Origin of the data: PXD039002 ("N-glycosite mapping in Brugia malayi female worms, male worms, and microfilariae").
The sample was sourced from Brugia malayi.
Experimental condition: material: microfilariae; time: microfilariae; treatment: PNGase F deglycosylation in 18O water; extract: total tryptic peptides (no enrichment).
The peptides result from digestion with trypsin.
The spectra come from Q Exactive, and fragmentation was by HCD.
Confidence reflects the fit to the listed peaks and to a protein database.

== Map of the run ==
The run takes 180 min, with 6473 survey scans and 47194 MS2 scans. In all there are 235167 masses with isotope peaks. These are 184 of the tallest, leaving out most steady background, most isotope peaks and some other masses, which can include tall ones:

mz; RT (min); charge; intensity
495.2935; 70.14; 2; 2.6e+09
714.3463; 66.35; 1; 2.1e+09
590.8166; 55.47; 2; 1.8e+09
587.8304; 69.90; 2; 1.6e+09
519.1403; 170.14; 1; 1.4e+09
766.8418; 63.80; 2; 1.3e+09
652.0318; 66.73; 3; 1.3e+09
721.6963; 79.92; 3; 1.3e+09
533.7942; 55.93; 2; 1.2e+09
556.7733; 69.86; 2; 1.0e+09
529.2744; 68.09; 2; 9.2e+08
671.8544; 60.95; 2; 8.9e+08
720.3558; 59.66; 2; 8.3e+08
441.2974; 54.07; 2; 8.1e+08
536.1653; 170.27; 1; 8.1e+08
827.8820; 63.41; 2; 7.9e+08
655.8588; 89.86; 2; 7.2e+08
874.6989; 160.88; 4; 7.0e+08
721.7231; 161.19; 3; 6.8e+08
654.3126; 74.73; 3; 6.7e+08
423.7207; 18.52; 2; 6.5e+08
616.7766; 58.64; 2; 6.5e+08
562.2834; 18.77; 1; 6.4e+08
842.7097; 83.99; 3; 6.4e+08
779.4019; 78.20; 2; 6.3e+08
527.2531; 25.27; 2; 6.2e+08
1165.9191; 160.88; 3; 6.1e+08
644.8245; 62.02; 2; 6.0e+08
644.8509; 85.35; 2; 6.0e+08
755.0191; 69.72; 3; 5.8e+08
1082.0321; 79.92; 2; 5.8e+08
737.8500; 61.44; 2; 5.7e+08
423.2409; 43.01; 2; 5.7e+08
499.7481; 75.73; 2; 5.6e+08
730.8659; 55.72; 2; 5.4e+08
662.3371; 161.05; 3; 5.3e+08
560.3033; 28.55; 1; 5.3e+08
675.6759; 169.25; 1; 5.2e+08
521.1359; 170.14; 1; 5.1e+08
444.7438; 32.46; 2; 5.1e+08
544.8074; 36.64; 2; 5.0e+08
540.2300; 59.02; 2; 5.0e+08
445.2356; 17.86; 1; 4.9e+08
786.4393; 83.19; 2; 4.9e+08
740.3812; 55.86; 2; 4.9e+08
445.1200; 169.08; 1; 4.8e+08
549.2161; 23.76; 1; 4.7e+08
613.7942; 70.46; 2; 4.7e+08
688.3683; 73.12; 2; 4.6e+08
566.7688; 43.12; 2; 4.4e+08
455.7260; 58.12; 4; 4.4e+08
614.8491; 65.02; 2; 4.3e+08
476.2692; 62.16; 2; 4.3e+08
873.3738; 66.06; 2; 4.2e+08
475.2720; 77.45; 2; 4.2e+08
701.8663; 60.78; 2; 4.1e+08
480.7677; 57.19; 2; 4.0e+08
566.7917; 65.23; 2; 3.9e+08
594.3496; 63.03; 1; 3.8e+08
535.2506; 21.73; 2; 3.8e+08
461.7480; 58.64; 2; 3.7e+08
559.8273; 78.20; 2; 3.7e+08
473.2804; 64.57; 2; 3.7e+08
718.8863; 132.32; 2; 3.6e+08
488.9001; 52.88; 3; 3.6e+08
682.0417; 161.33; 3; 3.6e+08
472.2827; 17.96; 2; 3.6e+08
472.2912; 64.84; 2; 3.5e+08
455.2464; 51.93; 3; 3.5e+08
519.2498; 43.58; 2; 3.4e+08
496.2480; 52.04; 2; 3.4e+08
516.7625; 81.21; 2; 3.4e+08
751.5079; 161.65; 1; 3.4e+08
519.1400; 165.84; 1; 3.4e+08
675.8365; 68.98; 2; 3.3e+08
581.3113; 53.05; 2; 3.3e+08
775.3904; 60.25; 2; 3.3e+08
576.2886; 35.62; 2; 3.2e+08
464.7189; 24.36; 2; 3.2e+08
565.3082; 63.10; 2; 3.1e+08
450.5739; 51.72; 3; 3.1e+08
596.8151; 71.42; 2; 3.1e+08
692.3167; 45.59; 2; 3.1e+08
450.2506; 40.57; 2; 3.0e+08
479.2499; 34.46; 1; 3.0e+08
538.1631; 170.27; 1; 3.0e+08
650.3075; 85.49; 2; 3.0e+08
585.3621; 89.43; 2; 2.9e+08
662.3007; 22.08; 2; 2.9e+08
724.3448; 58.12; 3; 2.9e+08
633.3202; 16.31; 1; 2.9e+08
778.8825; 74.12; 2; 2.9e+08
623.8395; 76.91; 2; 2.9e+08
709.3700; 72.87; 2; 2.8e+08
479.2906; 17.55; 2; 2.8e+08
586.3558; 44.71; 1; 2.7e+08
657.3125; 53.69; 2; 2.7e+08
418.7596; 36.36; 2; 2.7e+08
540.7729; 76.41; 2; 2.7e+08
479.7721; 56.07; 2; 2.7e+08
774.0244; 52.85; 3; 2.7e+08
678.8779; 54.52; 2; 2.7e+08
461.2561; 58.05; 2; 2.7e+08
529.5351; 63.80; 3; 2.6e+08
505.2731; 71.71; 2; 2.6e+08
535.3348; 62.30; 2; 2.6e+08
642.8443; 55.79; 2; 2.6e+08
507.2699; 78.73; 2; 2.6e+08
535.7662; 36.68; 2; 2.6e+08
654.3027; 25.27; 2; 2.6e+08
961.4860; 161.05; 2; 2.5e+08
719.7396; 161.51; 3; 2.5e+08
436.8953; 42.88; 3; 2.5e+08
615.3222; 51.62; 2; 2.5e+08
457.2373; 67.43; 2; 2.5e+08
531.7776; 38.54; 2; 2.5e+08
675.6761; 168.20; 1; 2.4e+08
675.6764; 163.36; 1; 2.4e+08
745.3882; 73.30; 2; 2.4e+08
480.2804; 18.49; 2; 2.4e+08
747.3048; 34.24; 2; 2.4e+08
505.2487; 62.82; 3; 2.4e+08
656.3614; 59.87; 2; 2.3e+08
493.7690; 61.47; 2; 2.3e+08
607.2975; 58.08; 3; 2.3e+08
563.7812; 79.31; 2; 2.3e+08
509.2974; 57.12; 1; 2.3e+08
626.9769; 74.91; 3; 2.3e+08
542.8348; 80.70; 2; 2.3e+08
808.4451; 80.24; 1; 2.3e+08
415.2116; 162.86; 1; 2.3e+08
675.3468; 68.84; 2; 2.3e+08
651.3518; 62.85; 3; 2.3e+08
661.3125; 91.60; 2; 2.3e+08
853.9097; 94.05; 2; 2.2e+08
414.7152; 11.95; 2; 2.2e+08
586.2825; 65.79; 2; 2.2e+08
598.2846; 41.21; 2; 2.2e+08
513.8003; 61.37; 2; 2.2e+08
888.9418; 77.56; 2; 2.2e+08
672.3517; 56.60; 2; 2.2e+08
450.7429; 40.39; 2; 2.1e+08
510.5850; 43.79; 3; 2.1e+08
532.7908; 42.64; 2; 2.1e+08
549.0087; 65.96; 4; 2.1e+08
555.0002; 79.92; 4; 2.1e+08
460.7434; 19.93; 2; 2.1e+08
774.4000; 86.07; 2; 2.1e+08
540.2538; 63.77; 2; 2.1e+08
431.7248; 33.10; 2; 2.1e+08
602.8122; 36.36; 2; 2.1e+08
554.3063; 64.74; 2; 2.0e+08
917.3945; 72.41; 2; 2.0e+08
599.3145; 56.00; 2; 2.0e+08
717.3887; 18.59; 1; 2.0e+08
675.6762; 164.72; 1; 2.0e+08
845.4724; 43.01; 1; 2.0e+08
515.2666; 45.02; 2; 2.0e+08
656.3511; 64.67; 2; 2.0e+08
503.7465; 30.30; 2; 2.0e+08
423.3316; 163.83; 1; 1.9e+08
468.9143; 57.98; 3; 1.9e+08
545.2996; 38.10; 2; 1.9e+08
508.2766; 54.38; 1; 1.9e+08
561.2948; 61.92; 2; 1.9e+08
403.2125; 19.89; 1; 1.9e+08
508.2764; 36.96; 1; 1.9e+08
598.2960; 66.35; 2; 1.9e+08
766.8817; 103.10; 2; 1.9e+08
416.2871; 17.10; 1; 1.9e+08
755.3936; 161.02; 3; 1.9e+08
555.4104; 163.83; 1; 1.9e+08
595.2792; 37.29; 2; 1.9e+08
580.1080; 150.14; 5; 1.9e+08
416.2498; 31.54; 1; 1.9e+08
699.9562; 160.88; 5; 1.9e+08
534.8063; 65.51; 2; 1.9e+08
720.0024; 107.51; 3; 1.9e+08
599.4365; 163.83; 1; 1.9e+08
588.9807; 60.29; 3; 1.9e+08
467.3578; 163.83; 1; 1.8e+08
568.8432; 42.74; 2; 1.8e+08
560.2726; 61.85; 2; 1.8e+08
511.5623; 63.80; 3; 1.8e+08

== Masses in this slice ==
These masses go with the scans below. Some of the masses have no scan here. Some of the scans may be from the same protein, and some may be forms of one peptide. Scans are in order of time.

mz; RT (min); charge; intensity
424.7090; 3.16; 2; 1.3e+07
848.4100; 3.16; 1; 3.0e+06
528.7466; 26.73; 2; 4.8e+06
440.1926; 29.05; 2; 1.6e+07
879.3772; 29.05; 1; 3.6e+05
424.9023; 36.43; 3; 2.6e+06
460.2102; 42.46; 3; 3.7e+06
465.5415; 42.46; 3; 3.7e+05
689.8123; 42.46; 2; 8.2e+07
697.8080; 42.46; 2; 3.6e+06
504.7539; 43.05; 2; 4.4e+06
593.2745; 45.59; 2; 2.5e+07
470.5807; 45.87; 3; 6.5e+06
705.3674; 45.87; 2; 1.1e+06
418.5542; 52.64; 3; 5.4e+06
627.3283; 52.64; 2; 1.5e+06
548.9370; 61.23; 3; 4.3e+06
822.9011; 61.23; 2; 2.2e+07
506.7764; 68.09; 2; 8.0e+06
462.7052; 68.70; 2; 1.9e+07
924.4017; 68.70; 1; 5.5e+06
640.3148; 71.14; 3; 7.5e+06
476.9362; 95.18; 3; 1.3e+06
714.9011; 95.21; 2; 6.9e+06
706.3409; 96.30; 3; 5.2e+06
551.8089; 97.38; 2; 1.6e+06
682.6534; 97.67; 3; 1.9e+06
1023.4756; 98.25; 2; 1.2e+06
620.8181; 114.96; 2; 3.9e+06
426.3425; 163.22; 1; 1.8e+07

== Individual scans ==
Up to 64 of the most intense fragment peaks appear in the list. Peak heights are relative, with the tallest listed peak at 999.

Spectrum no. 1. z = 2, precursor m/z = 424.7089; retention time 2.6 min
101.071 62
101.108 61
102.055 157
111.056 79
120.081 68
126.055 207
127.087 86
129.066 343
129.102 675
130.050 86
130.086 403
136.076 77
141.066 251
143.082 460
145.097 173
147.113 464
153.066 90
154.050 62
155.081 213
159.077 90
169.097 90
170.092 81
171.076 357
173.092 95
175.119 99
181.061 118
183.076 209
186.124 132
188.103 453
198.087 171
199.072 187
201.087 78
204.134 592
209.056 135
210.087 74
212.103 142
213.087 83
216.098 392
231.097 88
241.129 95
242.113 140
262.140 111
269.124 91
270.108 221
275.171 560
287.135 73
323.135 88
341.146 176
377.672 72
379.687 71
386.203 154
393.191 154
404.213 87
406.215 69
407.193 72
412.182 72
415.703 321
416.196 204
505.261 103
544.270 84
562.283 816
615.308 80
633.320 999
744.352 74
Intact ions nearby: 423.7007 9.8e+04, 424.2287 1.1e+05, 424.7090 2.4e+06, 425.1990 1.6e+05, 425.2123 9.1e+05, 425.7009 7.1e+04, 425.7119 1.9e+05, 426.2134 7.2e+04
Likeliest peptide: NTAGTEAGK - high, 99%
Explained peaks:
mz,ion
101.071,internal AG-CO
101.108,Imm-K
102.055,Imm-E
129.066,internal AG
129.102,y1-H2O
130.086,y1-NH3
141.066,internal GT-H2O
145.097,internal TA-CO
147.113,y1
155.081,internal TA-H2O
159.077,internal GT
173.092,internal TA
183.076,internal EA-H2O
186.124,y2-H2O
188.103,a2
198.087,b2-H2O
199.072,b2-NH3
201.087,internal EA
204.134,y2
213.087,internal TE-H2O
216.098,b2
231.097,internal TE
269.124,b3-H2O
270.108,b3-NH3
275.171,y3
287.135,b3
386.203,y4-H2O
404.213,y4
415.703,p-H2O^2
416.196,p-NH3^2
505.261,y5
544.270,y6-H2O
562.283,y6
615.308,y7-H2O
633.320,y7

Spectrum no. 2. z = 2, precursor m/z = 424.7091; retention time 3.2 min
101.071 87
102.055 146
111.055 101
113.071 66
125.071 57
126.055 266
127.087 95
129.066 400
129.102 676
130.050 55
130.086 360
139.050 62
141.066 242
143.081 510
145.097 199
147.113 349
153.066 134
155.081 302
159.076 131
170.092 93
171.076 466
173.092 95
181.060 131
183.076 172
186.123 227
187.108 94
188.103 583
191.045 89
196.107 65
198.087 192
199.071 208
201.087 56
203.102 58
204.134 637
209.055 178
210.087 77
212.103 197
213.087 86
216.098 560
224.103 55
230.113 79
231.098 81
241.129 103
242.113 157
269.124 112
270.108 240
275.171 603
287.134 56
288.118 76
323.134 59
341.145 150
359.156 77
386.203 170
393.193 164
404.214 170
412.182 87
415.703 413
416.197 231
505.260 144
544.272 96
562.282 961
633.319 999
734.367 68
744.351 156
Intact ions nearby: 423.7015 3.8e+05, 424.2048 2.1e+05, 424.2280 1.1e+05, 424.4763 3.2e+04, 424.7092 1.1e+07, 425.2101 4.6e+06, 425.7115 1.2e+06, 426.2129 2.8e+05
Same precursor as scan 1. Recurring here: that scan's b3, y1, y2, y3, y4, y5, y6 and y7.
Likeliest peptide: NTAGTEAGK - high, 99%
Explained peaks:
mz,ion
101.071,internal AG-CO
102.055,Imm-E
129.066,internal AG
129.102,y1-H2O
130.086,y1-NH3
141.066,internal GT-H2O
145.097,internal TA-CO
147.113,y1
155.081,internal TA-H2O
159.076,internal GT
173.092,internal TA
183.076,internal EA-H2O
186.123,y2-H2O
187.108,y2-NH3
188.103,a2
198.087,b2-H2O
199.071,b2-NH3
201.087,internal EA
203.102,internal TE-CO
204.134,y2
212.103,internal TAG-H2O
213.087,internal TE-H2O
216.098,b2
230.113,internal TAG
231.098,internal TE
269.124,b3-H2O
270.108,b3-NH3
275.171,y3
287.134,b3
288.118,internal GTE
359.156,internal AGTE
386.203,y4-H2O
404.214,y4
415.703,p-H2O^2
416.197,p-NH3^2
505.260,y5
544.272,y6-H2O
562.282,y6
633.319,y7
734.367,y8

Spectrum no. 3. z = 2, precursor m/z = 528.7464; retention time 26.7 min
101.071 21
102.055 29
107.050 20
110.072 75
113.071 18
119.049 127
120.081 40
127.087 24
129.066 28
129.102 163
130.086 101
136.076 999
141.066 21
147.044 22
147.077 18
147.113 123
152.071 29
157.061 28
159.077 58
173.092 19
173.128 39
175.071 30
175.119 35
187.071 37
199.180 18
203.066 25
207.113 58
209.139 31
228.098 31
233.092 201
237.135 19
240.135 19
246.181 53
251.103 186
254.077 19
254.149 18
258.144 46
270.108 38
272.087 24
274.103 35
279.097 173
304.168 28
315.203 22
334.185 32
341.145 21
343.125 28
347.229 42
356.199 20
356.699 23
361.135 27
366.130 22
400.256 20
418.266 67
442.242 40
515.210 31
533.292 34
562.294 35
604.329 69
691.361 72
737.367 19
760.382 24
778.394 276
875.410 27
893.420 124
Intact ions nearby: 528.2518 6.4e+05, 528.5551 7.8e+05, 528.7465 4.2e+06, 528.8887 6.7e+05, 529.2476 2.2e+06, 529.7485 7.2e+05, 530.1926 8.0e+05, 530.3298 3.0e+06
Likeliest peptide: YDSSADATVK - high, 99%
Explained peaks:
mz,ion
129.102,y1-H2O
130.086,y1-NH3
136.076,Imm-Y
141.066,internal SA-H2O
147.077,internal SS-CO
147.113,y1
157.061,internal SS-H2O
159.077,internal SA
173.092,internal AT
175.071,internal SS
187.071,internal AD
203.066,internal DS
246.181,y2
251.103,a2
258.144,y5-H2O^2
274.103,internal SAD
279.097,b2
347.229,y3
361.135,internal DSSA
366.130,b3
400.256,y4-H2O
418.266,y4
533.292,y5
604.329,y6
691.361,y7
760.382,y8-H2O
778.394,y8
875.410,y9-H2O
893.420,y9

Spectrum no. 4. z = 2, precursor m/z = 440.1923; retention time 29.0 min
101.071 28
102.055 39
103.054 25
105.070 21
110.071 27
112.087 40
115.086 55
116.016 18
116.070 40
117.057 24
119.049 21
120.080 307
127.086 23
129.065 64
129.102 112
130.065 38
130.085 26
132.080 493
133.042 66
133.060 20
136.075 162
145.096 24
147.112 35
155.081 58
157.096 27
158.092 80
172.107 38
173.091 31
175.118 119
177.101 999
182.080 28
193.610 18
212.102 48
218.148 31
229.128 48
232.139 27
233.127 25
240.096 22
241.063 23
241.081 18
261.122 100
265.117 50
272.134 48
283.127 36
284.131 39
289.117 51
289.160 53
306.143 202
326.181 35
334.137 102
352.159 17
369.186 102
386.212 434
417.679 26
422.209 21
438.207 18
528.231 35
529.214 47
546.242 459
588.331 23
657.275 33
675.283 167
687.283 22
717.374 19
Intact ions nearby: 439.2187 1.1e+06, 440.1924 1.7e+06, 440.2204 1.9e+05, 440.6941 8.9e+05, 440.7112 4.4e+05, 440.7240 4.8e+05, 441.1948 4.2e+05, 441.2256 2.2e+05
Likeliest peptide: GFEC[Carbamidomethyl]PGGR - high, 99%
Explained peaks:
mz,ion
102.055,Imm-E
112.087,Imm-R-NH3
120.080,Imm-F
127.086,internal PG-CO
133.042,Imm-C(cam)
155.081,internal PG
158.092,y1-NH3
175.118,y1
177.101,a2
193.610,y4^2
212.102,internal PGG
232.139,y2
272.134,y3-NH3
289.160,y3
306.143,a3
334.137,b3
369.186,y4-NH3
386.212,y4
529.214,y5-NH3
546.242,y5
657.275,y6-H2O
675.283,y6

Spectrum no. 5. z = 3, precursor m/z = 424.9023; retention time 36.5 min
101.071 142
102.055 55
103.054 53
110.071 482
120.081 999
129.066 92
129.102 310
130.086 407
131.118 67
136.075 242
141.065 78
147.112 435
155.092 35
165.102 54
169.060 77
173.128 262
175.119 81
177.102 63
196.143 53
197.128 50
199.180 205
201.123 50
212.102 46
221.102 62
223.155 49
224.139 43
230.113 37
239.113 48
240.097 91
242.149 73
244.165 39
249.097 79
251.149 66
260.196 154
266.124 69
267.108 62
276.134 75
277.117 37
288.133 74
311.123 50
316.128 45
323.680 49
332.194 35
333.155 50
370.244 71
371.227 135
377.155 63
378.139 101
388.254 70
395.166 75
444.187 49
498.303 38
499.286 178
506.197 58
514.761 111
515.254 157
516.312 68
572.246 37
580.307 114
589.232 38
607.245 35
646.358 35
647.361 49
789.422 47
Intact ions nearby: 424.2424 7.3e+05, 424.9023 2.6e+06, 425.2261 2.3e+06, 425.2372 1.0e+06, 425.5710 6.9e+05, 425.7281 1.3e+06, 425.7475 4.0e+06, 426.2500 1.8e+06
Likeliest peptide: IIQEHQTYIK - low, 55%
Explained peaks:
mz,ion
101.071,Imm-Q
102.055,Imm-E
110.071,Imm-H
129.102,y1-H2O
130.086,y1-NH3
136.075,Imm-Y
147.112,y1
199.180,a2
260.196,y2
377.155,internal QEH-H2O
395.166,internal QEH
514.761,y8-H2O^2
515.254,y8-NH3^2
580.307,y9^2
789.422,y6

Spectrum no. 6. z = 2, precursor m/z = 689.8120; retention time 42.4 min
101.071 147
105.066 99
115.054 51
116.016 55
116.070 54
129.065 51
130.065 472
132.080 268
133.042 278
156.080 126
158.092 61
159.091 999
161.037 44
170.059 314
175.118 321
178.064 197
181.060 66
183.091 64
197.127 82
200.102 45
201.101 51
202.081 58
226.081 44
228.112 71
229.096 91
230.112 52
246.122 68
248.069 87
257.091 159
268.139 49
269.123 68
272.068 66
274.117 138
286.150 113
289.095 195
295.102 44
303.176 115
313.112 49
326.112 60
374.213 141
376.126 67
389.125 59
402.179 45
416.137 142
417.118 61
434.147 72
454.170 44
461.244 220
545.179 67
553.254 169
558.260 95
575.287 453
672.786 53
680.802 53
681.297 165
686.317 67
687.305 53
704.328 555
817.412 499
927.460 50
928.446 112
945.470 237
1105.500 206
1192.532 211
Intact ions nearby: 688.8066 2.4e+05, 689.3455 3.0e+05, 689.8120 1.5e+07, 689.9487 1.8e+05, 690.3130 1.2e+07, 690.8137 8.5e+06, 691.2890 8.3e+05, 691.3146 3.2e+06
Likeliest peptide: WSC[Carbamidomethyl]QLENSAQR - high, 99%
Explained peaks:
mz,ion
101.071,Imm-Q
133.042,Imm-C(cam)
158.092,y1-NH3
159.091,Imm-W
175.118,y1
200.102,internal AQ
202.081,internal NS
246.122,a2
248.069,internal SC[Carbamidomethyl]
274.117,b2
286.150,y2-NH3
289.095,internal C[Carbamidomethyl]Q
303.176,y2
374.213,y3
376.126,internal SC[Carbamidomethyl]Q
402.179,internal C[Carbamidomethyl]QL
416.137,b3-H2O
434.147,b3
461.244,y4
545.179,b4-NH3
553.254,y9^2
558.260,y5-NH3
575.287,y5
680.802,p-H2O^2
681.297,p-NH3^2
686.317,y6-H2O
687.305,y6-NH3
704.328,y6
817.412,y7
927.460,y8-H2O
928.446,y8-NH3
945.470,y8
1105.500,y9
1192.532,y10

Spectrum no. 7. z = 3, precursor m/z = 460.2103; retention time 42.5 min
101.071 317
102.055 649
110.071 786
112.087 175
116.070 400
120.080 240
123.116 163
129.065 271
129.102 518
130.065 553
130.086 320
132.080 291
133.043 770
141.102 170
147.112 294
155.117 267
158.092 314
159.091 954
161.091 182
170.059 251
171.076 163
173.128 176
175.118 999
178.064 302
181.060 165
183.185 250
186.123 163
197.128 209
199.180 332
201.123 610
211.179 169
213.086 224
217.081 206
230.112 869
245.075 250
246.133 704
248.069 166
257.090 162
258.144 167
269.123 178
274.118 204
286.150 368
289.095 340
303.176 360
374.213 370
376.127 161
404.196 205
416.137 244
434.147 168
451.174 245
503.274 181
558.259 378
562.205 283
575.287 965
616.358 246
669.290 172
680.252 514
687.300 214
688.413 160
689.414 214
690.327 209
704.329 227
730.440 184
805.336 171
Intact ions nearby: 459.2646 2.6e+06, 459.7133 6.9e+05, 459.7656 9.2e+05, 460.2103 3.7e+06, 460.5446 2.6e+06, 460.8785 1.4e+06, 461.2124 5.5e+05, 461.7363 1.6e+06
The same neutral mass as scan 6, at another charge and at about the same time. The peaks in common include that scan's b2, b3, y1, y2, y3, y5 and y6.
Likeliest peptide: WSC[Carbamidomethyl]QLENSAQR - high, 99%
Explained peaks:
mz,ion
101.071,Imm-Q
102.055,Imm-E
112.087,Imm-R-NH3
133.043,Imm-C(cam)
158.092,y1-NH3
159.091,Imm-W
175.118,y1
274.118,b2
286.150,y2-NH3
303.176,y2
374.213,y3
376.127,internal SC[Carbamidomethyl]Q
416.137,b3-H2O
434.147,b3
558.259,y5-NH3
562.205,b4
575.287,y5
687.300,y6-NH3
704.329,y6

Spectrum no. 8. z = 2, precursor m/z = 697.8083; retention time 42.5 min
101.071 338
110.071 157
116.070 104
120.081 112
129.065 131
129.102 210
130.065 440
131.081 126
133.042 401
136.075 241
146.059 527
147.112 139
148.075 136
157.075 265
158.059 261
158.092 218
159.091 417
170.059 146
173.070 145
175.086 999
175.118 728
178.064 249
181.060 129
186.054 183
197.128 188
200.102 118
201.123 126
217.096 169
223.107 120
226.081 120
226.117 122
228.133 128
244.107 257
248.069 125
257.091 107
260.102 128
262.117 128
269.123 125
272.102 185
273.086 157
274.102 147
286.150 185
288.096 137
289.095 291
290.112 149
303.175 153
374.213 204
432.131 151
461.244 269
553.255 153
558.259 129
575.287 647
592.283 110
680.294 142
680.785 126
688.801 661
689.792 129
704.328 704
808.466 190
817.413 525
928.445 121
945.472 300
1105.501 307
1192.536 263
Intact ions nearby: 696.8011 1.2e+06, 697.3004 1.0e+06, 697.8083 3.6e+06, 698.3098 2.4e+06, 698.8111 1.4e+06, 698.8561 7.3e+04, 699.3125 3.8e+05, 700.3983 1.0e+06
Relative to scan 6, this peptide measures about 15.99 Da heavier. Shared peaks include scan 6's y4, y5, y6, y7, y8, y9, y9^2 and y10. Shifted by that mass: that scan's b2 to 290.112.
Likeliest peptide: W[Oxidation]SC[Carbamidomethyl]QLENSAQR - fairly high, 90%
Explained peaks:
mz,ion
101.071,Imm-Q
133.042,Imm-C(cam)
158.092,y1-NH3
159.091,Imm-W
175.086,a1
175.118,y1
200.102,internal AQ
248.069,internal SC[Carbamidomethyl]
262.117,a2
272.102,b2-H2O
286.150,y2-NH3
289.095,internal C[Carbamidomethyl]Q
290.112,b2
303.175,y2
374.213,y3
432.131,b3-H2O
461.244,y4
553.255,y9^2
558.259,y5-NH3
575.287,y5
688.801,p-H2O^2
704.328,y6
817.413,y7
928.445,y8-NH3
945.472,y8
1105.501,y9
1192.536,y10

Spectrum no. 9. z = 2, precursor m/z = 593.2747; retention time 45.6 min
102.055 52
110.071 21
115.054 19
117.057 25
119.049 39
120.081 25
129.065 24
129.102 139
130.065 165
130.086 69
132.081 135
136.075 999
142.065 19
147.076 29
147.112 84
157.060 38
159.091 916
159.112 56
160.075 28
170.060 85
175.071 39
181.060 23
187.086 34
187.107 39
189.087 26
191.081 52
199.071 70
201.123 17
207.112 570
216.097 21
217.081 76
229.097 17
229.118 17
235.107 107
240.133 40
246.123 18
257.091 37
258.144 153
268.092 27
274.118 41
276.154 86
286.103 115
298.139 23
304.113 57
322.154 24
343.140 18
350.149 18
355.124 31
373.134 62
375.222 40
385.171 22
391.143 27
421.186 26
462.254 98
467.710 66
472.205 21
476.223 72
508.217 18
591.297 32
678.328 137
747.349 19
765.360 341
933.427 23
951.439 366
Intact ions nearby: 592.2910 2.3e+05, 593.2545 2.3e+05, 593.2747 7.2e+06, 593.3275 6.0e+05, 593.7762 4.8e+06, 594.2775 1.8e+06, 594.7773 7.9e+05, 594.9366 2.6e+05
Likeliest peptide: AYWSSESVEK - high, 99%
Explained peaks:
mz,ion
102.055,Imm-E
129.102,y1-H2O
130.086,y1-NH3
136.075,Imm-Y
147.076,internal SS-CO
147.112,y1
157.060,internal SS-H2O
159.091,Imm-W
159.112,internal SV-CO
175.071,internal SS
187.107,internal SV
189.087,internal SE-CO
199.071,internal SE-H2O
201.123,internal VE-CO
207.112,a2
217.081,internal SE
229.118,internal VE
235.107,b2
246.123,internal WS-CO
258.144,y2-H2O
274.118,internal WS
276.154,y2
286.103,internal SSE-H2O
304.113,internal SSE
322.154,internal YW-CO
350.149,internal YW
375.222,y3
391.143,internal SSES
421.186,b3
462.254,y4
467.710,y8-NH3^2
476.223,y8^2
508.217,b4
591.297,y5
678.328,y6
747.349,y7-H2O
765.360,y7
933.427,y8-H2O
951.439,y8

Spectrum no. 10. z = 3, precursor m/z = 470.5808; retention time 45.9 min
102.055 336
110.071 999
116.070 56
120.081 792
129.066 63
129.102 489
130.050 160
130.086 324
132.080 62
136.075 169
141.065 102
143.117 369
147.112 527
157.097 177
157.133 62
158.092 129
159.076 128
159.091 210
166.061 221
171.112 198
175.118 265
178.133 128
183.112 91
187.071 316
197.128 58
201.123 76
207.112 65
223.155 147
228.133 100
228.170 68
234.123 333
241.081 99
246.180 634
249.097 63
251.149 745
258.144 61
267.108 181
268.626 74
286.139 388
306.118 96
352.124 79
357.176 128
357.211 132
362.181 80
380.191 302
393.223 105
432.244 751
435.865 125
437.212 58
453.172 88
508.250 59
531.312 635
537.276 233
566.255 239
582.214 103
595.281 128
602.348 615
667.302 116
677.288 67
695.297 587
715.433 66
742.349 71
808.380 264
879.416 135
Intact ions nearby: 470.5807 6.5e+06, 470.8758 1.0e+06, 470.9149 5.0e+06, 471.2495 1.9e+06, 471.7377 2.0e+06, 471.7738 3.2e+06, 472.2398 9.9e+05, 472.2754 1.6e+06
Likeliest peptide: LHEGEELAVGEVK - high, 99%
Explained peaks:
mz,ion
102.055,Imm-E
110.071,Imm-H
129.102,y1-H2O
130.086,y1-NH3
143.117,internal AV-CO
147.112,y1
157.097,internal VG
159.076,internal EG-CO
171.112,internal AV
187.071,internal EG
223.155,a2
228.133,internal AVG
228.170,y2-H2O
246.180,y2
249.097,internal HE-H2O
251.149,b2
267.108,internal HE
286.139,internal VGE
357.176,internal AVGE
357.211,y3-H2O
362.181,b3-H2O
380.191,b3
432.244,y4
437.212,b4
453.172,internal HEGE
531.312,y5
566.255,b5
602.348,y6
667.302,a6
677.288,b6-H2O
695.297,b6
715.433,y7
808.380,b7
879.416,b8

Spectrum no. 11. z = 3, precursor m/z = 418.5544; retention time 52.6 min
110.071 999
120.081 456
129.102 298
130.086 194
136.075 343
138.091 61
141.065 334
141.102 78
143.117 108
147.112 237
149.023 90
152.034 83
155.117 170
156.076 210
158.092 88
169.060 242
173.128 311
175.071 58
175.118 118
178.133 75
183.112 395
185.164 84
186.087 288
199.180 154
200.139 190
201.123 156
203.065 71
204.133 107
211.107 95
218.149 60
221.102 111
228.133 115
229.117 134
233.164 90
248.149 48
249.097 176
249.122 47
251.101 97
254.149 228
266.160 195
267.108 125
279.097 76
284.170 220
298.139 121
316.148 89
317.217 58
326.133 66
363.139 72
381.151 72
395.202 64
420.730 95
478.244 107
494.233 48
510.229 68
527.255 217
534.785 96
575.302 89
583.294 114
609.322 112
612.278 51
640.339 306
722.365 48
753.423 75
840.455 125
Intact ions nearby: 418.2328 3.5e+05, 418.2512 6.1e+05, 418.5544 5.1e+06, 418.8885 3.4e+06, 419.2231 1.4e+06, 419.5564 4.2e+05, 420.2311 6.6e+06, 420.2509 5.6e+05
Likeliest peptide: ANLDSLLNEHK - high, 99%
Explained peaks:
mz,ion
110.071,Imm-H
129.102,y1-H2O
130.086,y1-NH3
147.112,y1
158.092,a2
169.060,b2-NH3
186.087,b2
266.160,y2-H2O
284.170,y2
298.139,internal LDS-H2O
316.148,internal LDS
363.139,internal NEH-H2O
381.151,internal NEH
395.202,y3-H2O
420.730,y7^2
478.244,y8^2
494.233,internal LNEH
510.229,y4-NH3
527.255,y4
534.785,y9^2
583.294,y10-NH3^2
640.339,y5
753.423,y6
840.455,y7

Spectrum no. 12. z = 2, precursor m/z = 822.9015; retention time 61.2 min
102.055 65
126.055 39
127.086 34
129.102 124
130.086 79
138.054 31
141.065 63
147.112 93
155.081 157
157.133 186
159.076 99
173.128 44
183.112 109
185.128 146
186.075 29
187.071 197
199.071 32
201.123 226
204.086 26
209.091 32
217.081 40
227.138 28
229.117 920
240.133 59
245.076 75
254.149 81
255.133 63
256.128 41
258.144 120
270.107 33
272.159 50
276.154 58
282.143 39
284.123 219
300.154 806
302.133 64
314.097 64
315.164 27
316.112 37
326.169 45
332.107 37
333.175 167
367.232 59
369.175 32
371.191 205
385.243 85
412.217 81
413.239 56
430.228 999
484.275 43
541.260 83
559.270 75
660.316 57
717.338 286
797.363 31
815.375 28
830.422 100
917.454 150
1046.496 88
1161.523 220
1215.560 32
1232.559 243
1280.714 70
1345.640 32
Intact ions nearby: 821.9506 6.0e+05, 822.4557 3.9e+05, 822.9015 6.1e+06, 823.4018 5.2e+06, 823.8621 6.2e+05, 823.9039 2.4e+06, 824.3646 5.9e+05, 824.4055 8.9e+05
Likeliest peptide: IDALADESLGTEPGEK - high, 99%
Explained peaks:
mz,ion
102.055,Imm-E
127.086,internal PG-CO
129.102,y1-H2O
130.086,y1-NH3
141.065,internal GT-H2O
147.112,y1
155.081,internal PG
157.133,internal AL-CO
159.076,internal GT
185.128,internal AL
187.071,internal DA
199.071,internal ES-H2O
201.123,a2
217.081,internal ES
229.117,b2
245.076,internal DE
258.144,y2-H2O
272.159,a3
276.154,y2
282.143,b3-H2O
284.123,internal EPG
300.154,b3
314.097,internal DES-H2O
315.164,y3-H2O
316.112,internal ADE
332.107,internal DES
333.175,y3
371.191,internal DALA
385.243,a4
412.217,y4-H2O
413.239,b4
430.228,y4
484.275,b5
541.260,y5-H2O
559.270,y5
660.316,y6
717.338,y7
797.363,b8-H2O
815.375,b8
830.422,y8
917.454,y9
1046.496,y10
1161.523,y11
1215.560,b12
1232.559,y12
1345.640,y13

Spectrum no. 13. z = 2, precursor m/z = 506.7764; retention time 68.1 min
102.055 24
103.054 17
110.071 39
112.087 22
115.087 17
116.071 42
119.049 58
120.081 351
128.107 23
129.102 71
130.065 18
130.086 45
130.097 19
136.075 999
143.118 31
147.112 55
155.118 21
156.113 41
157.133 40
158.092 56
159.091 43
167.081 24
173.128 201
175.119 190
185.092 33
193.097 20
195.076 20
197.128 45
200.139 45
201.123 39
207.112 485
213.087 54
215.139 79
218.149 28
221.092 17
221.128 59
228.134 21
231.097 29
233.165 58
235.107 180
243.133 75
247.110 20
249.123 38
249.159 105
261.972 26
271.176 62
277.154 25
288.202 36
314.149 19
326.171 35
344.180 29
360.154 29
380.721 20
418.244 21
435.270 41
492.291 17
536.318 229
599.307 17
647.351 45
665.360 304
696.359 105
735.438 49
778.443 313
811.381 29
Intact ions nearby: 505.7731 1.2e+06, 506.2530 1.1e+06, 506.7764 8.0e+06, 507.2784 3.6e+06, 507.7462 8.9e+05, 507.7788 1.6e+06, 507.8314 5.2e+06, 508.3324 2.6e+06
Likeliest peptide: AYIETFIR - high, 99%
Explained peaks:
mz,ion
102.055,Imm-E
112.087,Imm-R-NH3
120.081,Imm-F
136.075,Imm-Y
158.092,y1-NH3
175.119,y1
207.112,a2
213.087,internal ET-H2O
215.139,internal IE-CO
221.128,internal TF-CO
231.097,internal ET
235.107,b2
243.133,internal IE
249.123,internal TF
249.159,internal YI-CO
271.176,y2-NH3
277.154,internal YI
288.202,y2
326.171,internal IET-H2O
344.180,internal IET
380.721,y6-H2O^2
418.244,y3-NH3
435.270,y3
536.318,y4
647.351,y5-H2O
665.360,y5
778.443,y6

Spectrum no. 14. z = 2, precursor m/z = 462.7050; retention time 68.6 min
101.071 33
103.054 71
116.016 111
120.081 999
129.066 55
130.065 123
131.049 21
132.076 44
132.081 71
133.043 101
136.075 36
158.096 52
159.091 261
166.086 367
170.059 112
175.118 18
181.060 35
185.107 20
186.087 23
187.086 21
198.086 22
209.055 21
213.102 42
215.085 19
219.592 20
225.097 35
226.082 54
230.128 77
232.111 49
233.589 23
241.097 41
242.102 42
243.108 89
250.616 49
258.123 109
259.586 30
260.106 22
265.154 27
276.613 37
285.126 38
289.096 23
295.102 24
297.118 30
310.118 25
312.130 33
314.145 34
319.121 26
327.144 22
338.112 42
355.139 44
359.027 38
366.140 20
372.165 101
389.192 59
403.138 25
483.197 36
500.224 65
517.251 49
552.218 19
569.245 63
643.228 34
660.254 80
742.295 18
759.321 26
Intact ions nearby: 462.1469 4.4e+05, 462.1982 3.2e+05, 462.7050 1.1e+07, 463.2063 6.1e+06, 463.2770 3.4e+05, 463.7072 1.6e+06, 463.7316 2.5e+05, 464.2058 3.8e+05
Likeliest peptide: WANQC[Carbamidomethyl]VF - fairly high, 95%
Explained peaks:
mz,ion
101.071,Imm-Q
120.081,Imm-F
133.043,Imm-C(cam)
159.091,Imm-W
166.086,y1
186.087,internal AN
230.128,a2
232.111,internal C[Carbamidomethyl]V-CO
243.108,internal NQ
258.123,b2
260.106,internal C[Carbamidomethyl]V
265.154,y2
289.096,internal QC[Carbamidomethyl]
314.145,internal ANQ
355.139,b3-NH3
372.165,b3
403.138,internal NQC[Carbamidomethyl]
483.197,b4-NH3
500.224,b4
643.228,b5-NH3
660.254,b5
742.295,b6-NH3
759.321,b6

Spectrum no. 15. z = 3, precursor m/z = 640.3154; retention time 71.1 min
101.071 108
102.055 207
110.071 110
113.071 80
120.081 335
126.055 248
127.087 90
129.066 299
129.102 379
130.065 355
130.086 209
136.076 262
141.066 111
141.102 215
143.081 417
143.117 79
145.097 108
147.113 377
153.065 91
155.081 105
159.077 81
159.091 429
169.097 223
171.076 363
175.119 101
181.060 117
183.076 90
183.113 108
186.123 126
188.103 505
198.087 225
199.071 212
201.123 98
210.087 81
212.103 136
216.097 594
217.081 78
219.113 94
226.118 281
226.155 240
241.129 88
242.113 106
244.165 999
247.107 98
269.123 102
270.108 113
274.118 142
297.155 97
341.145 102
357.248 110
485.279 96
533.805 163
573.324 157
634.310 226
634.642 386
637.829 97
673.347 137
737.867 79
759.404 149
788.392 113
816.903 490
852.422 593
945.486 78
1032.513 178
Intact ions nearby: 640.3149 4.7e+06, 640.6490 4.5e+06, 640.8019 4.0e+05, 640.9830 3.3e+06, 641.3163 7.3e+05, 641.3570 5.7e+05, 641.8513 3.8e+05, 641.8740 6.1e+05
Likeliest peptide: NTAGTEAGK[Carbamidomethyl]SWWSELPK - medium, 75%
Explained peaks:
mz,ion
101.071,internal AG-CO
102.055,Imm-E
129.066,internal AG
129.102,y1-H2O
130.086,y1-NH3
141.066,internal GT-H2O
147.113,y1
159.077,internal GT
159.091,Imm-W
188.103,a2
198.087,b2-H2O
199.071,b2-NH3
216.097,b2
217.081,internal SE
226.155,y2-H2O
244.165,y2
269.123,b3-H2O
270.108,b3-NH3
274.118,internal SW
357.248,y3
573.324,y5
634.310,p-H2O^3
634.642,p-NH3^3
637.829,y10^2
673.347,y11^2
737.867,y12^2
759.404,y6
788.392,y13^2
816.903,y14^2
852.422,y15^2
945.486,y7
1032.513,y8

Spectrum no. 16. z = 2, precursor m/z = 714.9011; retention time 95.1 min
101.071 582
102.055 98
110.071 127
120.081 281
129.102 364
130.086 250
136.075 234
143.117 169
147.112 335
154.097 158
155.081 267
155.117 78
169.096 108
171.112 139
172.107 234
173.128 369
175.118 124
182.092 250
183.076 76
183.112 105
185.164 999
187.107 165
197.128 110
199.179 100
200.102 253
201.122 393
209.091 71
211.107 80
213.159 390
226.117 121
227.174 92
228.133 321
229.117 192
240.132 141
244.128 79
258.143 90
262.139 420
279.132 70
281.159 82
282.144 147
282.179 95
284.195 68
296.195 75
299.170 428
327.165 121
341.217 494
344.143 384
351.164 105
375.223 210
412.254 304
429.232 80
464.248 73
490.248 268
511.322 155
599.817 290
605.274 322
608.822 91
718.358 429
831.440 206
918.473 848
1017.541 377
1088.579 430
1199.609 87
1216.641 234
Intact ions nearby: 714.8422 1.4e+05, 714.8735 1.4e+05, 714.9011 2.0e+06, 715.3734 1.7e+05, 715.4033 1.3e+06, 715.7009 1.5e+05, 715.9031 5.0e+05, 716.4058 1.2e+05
Likeliest peptide: IVQAVSLLDDLDK - high, 99%
Explained peaks:
mz,ion
101.071,Imm-Q
129.102,y1-H2O
130.086,y1-NH3
143.117,internal AV-CO
147.112,y1
169.096,internal VS-H2O
171.112,internal AV
172.107,internal QA-CO
173.128,internal SL-CO
183.112,internal SL-H2O
185.164,a2
187.107,internal VS
199.179,internal LL-CO
200.102,internal QA
201.122,internal SL
213.159,b2
227.174,internal LL
228.133,internal VQ
229.117,internal LD
240.132,internal AVS-H2O
244.128,y2-H2O
258.143,internal AVS
262.139,y2
299.170,internal VQA
341.217,b3
344.143,internal LDD
375.223,y3
412.254,b4
429.232,internal SLLD
490.248,y4
511.322,b5
599.817,y11-H2O^2
605.274,y5
608.822,y11^2
718.358,y6
831.440,y7
918.473,y8
1017.541,y9
1088.579,y10
1199.609,y11-NH3
1216.641,y11

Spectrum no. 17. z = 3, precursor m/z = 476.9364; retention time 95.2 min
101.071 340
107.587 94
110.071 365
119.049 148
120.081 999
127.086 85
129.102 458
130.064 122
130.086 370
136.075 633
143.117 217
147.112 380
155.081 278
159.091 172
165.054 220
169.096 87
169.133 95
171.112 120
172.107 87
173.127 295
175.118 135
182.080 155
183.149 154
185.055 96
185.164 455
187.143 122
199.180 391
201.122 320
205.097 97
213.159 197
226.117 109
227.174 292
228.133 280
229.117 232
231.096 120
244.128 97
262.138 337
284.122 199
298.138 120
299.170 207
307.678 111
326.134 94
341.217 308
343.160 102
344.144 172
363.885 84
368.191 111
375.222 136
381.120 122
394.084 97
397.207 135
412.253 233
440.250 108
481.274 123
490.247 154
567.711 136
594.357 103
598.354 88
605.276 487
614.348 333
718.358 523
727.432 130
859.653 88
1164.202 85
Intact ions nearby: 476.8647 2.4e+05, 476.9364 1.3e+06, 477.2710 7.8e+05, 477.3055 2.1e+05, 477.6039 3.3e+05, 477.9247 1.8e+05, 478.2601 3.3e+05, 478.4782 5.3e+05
Same neutral mass as scan 16, in a different charge state and at about the same time. The peaks in common include that scan's b3, b4, y1, y2, y3, y4, y5 and y6.
Likeliest peptide: IVQAVSLLDDLDK - high, 99%
Explained peaks:
mz,ion
101.071,Imm-Q
129.102,y1-H2O
130.086,y1-NH3
147.112,y1
185.164,a2
213.159,b2
244.128,y2-H2O
262.138,y2
299.170,internal VQA
341.217,b3
344.144,internal LDD
375.222,y3
412.253,b4
490.247,y4
598.354,b6
605.276,y5
718.358,y6

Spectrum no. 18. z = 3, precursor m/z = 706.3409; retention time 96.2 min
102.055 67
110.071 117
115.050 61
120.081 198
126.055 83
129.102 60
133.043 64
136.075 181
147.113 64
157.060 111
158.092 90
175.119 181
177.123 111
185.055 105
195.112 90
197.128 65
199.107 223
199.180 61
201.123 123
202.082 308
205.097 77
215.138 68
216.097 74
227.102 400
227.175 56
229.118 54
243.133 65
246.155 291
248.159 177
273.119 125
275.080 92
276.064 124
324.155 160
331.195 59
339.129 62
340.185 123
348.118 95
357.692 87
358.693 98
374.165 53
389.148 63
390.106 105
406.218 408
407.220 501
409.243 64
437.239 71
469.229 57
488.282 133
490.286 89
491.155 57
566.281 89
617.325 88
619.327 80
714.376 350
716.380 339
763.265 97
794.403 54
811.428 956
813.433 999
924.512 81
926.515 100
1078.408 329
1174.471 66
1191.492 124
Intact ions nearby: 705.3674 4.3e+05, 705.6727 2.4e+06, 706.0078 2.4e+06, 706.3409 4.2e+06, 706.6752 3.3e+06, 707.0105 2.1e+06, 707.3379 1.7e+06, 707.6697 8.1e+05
Likeliest peptide: SNATNC[Carbamidomethyl]DLSDILPPELEAR via the M+2 peak - high, 99%
Explained peaks:
mz,ion
102.055,Imm-E
133.043,Imm-C(cam)
158.092,y1-NH3
175.119,y1
185.055,b2-NH3
202.082,b2
246.155,y2
273.119,b3
324.155,internal PPE
340.185,internal PEL
357.692,y6^2
374.165,b4
389.148,internal C[Carbamidomethyl]DL
390.106,internal NC[Carbamidomethyl]D
406.218,y7^2
437.239,internal LPPE
469.229,internal PELE
488.282,y4
491.155,internal TNC[Carbamidomethyl]D
566.281,internal PPELE
617.325,y5
714.376,y6
763.265,b7
794.403,y7-NH3
811.428,y7
924.512,y8
1078.408,b10
1174.471,b11-NH3
1191.492,b11

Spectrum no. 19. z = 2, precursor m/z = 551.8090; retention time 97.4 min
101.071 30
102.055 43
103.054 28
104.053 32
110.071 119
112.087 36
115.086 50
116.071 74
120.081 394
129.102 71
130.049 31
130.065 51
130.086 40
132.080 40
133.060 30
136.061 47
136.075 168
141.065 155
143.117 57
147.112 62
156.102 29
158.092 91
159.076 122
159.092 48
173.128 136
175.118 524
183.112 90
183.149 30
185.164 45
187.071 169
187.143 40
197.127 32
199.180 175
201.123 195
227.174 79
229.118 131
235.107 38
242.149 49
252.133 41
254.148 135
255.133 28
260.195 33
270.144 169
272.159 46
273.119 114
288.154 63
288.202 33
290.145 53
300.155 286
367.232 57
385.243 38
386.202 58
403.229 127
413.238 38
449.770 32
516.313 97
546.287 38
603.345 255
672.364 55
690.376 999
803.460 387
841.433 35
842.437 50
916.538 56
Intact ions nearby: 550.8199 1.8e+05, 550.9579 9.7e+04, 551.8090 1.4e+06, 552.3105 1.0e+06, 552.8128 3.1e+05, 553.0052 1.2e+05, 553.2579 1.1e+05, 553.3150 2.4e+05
Likeliest peptide: ADLLSSILDR - high, 99%
Explained peaks:
mz,ion
112.087,Imm-R-NH3
158.092,y1-NH3
159.076,a2
173.128,internal LS-CO
175.118,y1
183.112,internal LS-H2O
187.071,b2
199.180,internal LL-CO
201.123,internal LS
227.174,internal LL
229.118,internal DL
270.144,internal LSS-H2O
272.159,a3
273.119,y2-NH3
288.154,internal LSS
290.145,y2
300.155,b3
385.243,a4
386.202,y3-NH3
403.229,y3
413.238,b4
449.770,y8-H2O^2
516.313,y4
603.345,y5
672.364,y6-H2O
690.376,y6
803.460,y7
916.538,y8

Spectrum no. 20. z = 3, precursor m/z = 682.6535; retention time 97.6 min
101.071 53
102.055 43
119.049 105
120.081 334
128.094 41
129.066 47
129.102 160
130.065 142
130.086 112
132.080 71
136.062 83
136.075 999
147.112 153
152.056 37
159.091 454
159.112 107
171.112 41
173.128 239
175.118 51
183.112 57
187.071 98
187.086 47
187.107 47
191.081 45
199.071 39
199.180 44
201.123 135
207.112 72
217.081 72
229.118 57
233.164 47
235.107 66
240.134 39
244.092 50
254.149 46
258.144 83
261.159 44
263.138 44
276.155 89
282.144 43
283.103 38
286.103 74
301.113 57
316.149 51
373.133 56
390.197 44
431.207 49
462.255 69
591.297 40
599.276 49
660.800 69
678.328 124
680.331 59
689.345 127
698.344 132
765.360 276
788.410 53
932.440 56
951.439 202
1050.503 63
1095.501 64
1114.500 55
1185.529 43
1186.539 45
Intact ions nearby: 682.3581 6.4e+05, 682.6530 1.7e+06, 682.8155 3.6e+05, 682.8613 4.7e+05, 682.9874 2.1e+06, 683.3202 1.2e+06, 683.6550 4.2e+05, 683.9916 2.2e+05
Compared with scan 9, this peptide measures about 860.40 Da heavier. The peaks in common include scan 9's y1, y2, y4, y5, y6, y7 and y8. Moved by the same mass: that scan's b2 to 1095.501 (b10 here).
Likeliest peptide: QGIGENVYAYWSSESVEK - high, 99%
Explained peaks:
mz,ion
101.071,a1
102.055,Imm-E
129.102,y1-H2O
130.086,y1-NH3
136.075,Imm-Y
147.112,y1
159.091,Imm-W
159.112,internal SV-CO
171.112,internal GI
187.071,internal GE
187.107,internal SV
199.071,internal SE-H2O
201.123,internal VE-CO
207.112,internal YA-CO
217.081,internal SE
229.118,internal VE
235.107,internal YA
244.092,internal EN
258.144,y2-H2O
263.138,internal VY
276.155,y2
282.144,b3-NH3
283.103,internal GEN-H2O
301.113,internal GEN
316.149,internal ESV
462.255,y4
591.297,y5
599.276,b6
678.328,y6
680.331,b7-H2O
698.344,b7
765.360,y7
932.440,b9
951.439,y8
1095.501,b10
1114.500,y9
1185.529,y10
1186.539,y10 iso1

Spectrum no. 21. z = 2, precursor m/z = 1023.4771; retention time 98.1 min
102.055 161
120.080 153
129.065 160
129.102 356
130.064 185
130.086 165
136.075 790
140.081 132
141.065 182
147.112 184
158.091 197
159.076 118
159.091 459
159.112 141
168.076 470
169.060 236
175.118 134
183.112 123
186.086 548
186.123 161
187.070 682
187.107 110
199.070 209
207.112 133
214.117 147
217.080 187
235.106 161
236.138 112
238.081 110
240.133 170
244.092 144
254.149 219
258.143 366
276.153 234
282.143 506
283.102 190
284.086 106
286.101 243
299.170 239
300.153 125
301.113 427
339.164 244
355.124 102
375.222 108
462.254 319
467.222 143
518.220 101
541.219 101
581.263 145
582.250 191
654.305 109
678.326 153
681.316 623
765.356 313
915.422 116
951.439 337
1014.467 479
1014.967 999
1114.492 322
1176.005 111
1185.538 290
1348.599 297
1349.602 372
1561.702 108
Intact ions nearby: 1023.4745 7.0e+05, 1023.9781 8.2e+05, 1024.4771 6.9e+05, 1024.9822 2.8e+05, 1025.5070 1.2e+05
The same neutral mass as scan 20, at another charge and at about the same time. Shared peaks include scan 20's y1, y2, y4, y6, y7, y8, y9 and y10.
Likeliest peptide: QGIGENVYAYWSSESVEK - high, 99%
Explained peaks:
mz,ion
102.055,Imm-E
129.102,y1-H2O
130.086,y1-NH3
136.075,Imm-Y
147.112,y1
158.091,a2
159.076,internal GE-CO
159.091,Imm-W
159.112,internal SV-CO
168.076,b2-H2O
169.060,b2-NH3
186.086,b2
186.123,internal NV-CO
187.070,internal GE
187.107,internal SV
199.070,internal SE-H2O
207.112,internal YA-CO
214.117,internal NV
217.080,internal SE
235.106,internal YA
244.092,internal EN
258.143,y2-H2O
276.153,y2
282.143,b3-NH3
283.102,internal GEN-H2O
299.170,b3
300.153,internal IGE
301.113,internal GEN
339.164,b4-NH3
375.222,y3
462.254,y4
467.222,b5-H2O
581.263,b6-H2O
582.250,b6-NH3
678.326,y6
681.316,b7-NH3
765.356,y7
915.422,b9-NH3
951.439,y8
1014.467,p-H2O^2
1014.967,p-NH3^2
1114.492,y9
1185.538,y10
1348.599,y11
1349.602,y11 iso1
1561.702,y13

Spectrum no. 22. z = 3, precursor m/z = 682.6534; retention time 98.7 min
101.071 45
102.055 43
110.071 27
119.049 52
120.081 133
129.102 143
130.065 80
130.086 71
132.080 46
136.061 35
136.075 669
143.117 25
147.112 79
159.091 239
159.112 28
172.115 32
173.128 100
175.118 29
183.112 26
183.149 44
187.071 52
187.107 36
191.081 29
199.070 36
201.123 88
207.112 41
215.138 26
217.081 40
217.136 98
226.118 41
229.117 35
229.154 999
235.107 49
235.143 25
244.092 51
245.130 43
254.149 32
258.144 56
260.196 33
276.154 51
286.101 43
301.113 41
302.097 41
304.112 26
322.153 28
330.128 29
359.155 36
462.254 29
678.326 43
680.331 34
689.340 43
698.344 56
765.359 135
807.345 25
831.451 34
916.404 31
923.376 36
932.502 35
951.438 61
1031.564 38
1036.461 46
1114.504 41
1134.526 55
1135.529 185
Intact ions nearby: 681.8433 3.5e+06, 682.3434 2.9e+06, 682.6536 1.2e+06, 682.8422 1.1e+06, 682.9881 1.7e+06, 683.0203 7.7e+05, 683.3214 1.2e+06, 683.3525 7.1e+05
Same precursor as scan 20. Shared peaks include scan 20's b7, y1, y2, y4, y6, y7, y8 and y9.
Likeliest peptide: QGIGENVYAYWSSESVEK - fairly high, 90%
Explained peaks:
mz,ion
101.071,a1
102.055,Imm-E
129.102,y1-H2O
130.086,y1-NH3
136.075,Imm-Y
147.112,y1
159.091,Imm-W
258.144,y2-H2O
276.154,y2
286.101,internal SSE-H2O
301.113,internal GEN
304.112,internal SSE
462.254,y4
678.326,y6
680.331,b7-H2O
698.344,b7
765.359,y7
951.438,y8
1114.504,y9

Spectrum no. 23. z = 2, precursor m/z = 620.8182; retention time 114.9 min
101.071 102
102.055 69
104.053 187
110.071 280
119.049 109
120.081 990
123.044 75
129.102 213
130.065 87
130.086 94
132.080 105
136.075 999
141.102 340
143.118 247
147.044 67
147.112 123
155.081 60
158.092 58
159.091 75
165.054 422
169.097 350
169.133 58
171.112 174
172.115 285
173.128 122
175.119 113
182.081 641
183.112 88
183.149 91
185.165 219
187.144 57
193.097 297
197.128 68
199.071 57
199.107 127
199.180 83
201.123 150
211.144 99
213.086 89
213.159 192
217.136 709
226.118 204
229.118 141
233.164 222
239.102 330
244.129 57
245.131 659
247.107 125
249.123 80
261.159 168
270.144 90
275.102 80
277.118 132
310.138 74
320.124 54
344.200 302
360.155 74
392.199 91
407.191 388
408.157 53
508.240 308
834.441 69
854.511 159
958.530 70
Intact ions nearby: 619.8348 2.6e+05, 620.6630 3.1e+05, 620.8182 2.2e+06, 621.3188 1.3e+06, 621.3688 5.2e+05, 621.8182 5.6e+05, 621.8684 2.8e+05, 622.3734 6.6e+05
Likeliest peptide: MLVLFETPAGY - high, 99%
Explained peaks:
mz,ion
102.055,Imm-E
104.053,Imm-M
120.081,Imm-F
136.075,Imm-Y
141.102,internal PA-CO
169.097,internal PA
171.112,internal TP-CO
182.081,y1
185.165,internal LV-CO
199.107,internal TP
213.159,internal LV
217.136,a2
226.118,internal PAG
233.164,internal LF-CO
239.102,y2
245.131,b2
249.123,internal FE-CO
261.159,internal LF
270.144,internal TPA
277.118,internal FE
310.138,y3
344.200,b3
407.191,y4
508.240,y5
834.441,b7

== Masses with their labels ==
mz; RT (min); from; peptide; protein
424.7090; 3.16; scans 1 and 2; NTAGTEAGK; bma-scl-11.3
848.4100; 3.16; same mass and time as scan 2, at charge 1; NTAGTEAGK; bma-scl-11.3
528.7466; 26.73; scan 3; YDSSADATVK; bma-nol-58
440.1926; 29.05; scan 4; GFEC[Carbamidomethyl]PGGR; bma-scl-11.3
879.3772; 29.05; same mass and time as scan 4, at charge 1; GFEC[Carbamidomethyl]PGGR; bma-scl-11.3
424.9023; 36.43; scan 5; IIQEHQTYIK (uncertain); bma-nol-58, if the peptide is right
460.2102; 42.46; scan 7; WSC[Carbamidomethyl]QLENSAQR; bma-scl-11.3
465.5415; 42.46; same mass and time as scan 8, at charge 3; W[Oxidation]SC[Carbamidomethyl]QLENSAQR; bma-scl-11.3
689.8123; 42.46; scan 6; WSC[Carbamidomethyl]QLENSAQR; bma-scl-11.3
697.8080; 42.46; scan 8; W[Oxidation]SC[Carbamidomethyl]QLENSAQR; bma-scl-11.3
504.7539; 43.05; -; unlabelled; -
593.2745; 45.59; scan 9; AYWSSESVEK; bma-scl-11.3
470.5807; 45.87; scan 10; LHEGEELAVGEVK; bma-nol-58
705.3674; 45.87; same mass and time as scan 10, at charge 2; LHEGEELAVGEVK; bma-nol-58
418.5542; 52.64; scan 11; ANLDSLLNEHK; bma-nol-58
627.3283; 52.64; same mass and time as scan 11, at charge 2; ANLDSLLNEHK; bma-nol-58
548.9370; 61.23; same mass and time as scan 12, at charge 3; IDALADESLGTEPGEK; bma-nol-58
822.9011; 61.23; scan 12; IDALADESLGTEPGEK; bma-nol-58
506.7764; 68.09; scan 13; AYIETFIR; bma-nol-58
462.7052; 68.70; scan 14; WANQC[Carbamidomethyl]VF; bma-scl-11.3
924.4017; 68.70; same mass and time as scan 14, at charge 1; WANQC[Carbamidomethyl]VF; bma-scl-11.3
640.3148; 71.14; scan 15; NTAGTEAGK[Carbamidomethyl]SWWSELPK (uncertain); bma-scl-11.3, if the peptide is right
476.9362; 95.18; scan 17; IVQAVSLLDDLDK; bma-nol-58
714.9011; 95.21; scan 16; IVQAVSLLDDLDK; bma-nol-58
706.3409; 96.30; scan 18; SNATNC[Carbamidomethyl]DLSDILPPELEAR via the M+2 peak; bma-nol-58
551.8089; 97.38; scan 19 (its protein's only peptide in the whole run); ADLLSSILDR; bma-miga-1 (rests on one peptide)
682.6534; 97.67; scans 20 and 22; QGIGENVYAYWSSESVEK; bma-scl-11.3
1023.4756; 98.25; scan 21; QGIGENVYAYWSSESVEK; bma-scl-11.3
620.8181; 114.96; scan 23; MLVLFETPAGY; bma-nol-58
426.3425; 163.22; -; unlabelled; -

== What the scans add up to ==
- Scans 1, 2, 4, 6, 7, 8, 9, 14, 20, 21 and 22: 6 peptides of Bm4233, isoform a (bma-scl-11.3, A0A0J9Y762). These scans cover residues 17-24, 68-85, 94-111 and 114-122 of its 221 residues. Scan 15 may belong here too.
- Scans 3, 10, 11, 12, 13, 16, 17, 18 and 23: 8 peptides of BMA-NOL-5, isoform b (bma-nol-58, A0A0J9Y642). These scans cover residues 1-11, 80-92, 120-130, 160-172, 213-231, 370-385, 388-395 and 424-433 of its 486 residues. Scan 5 may belong here too.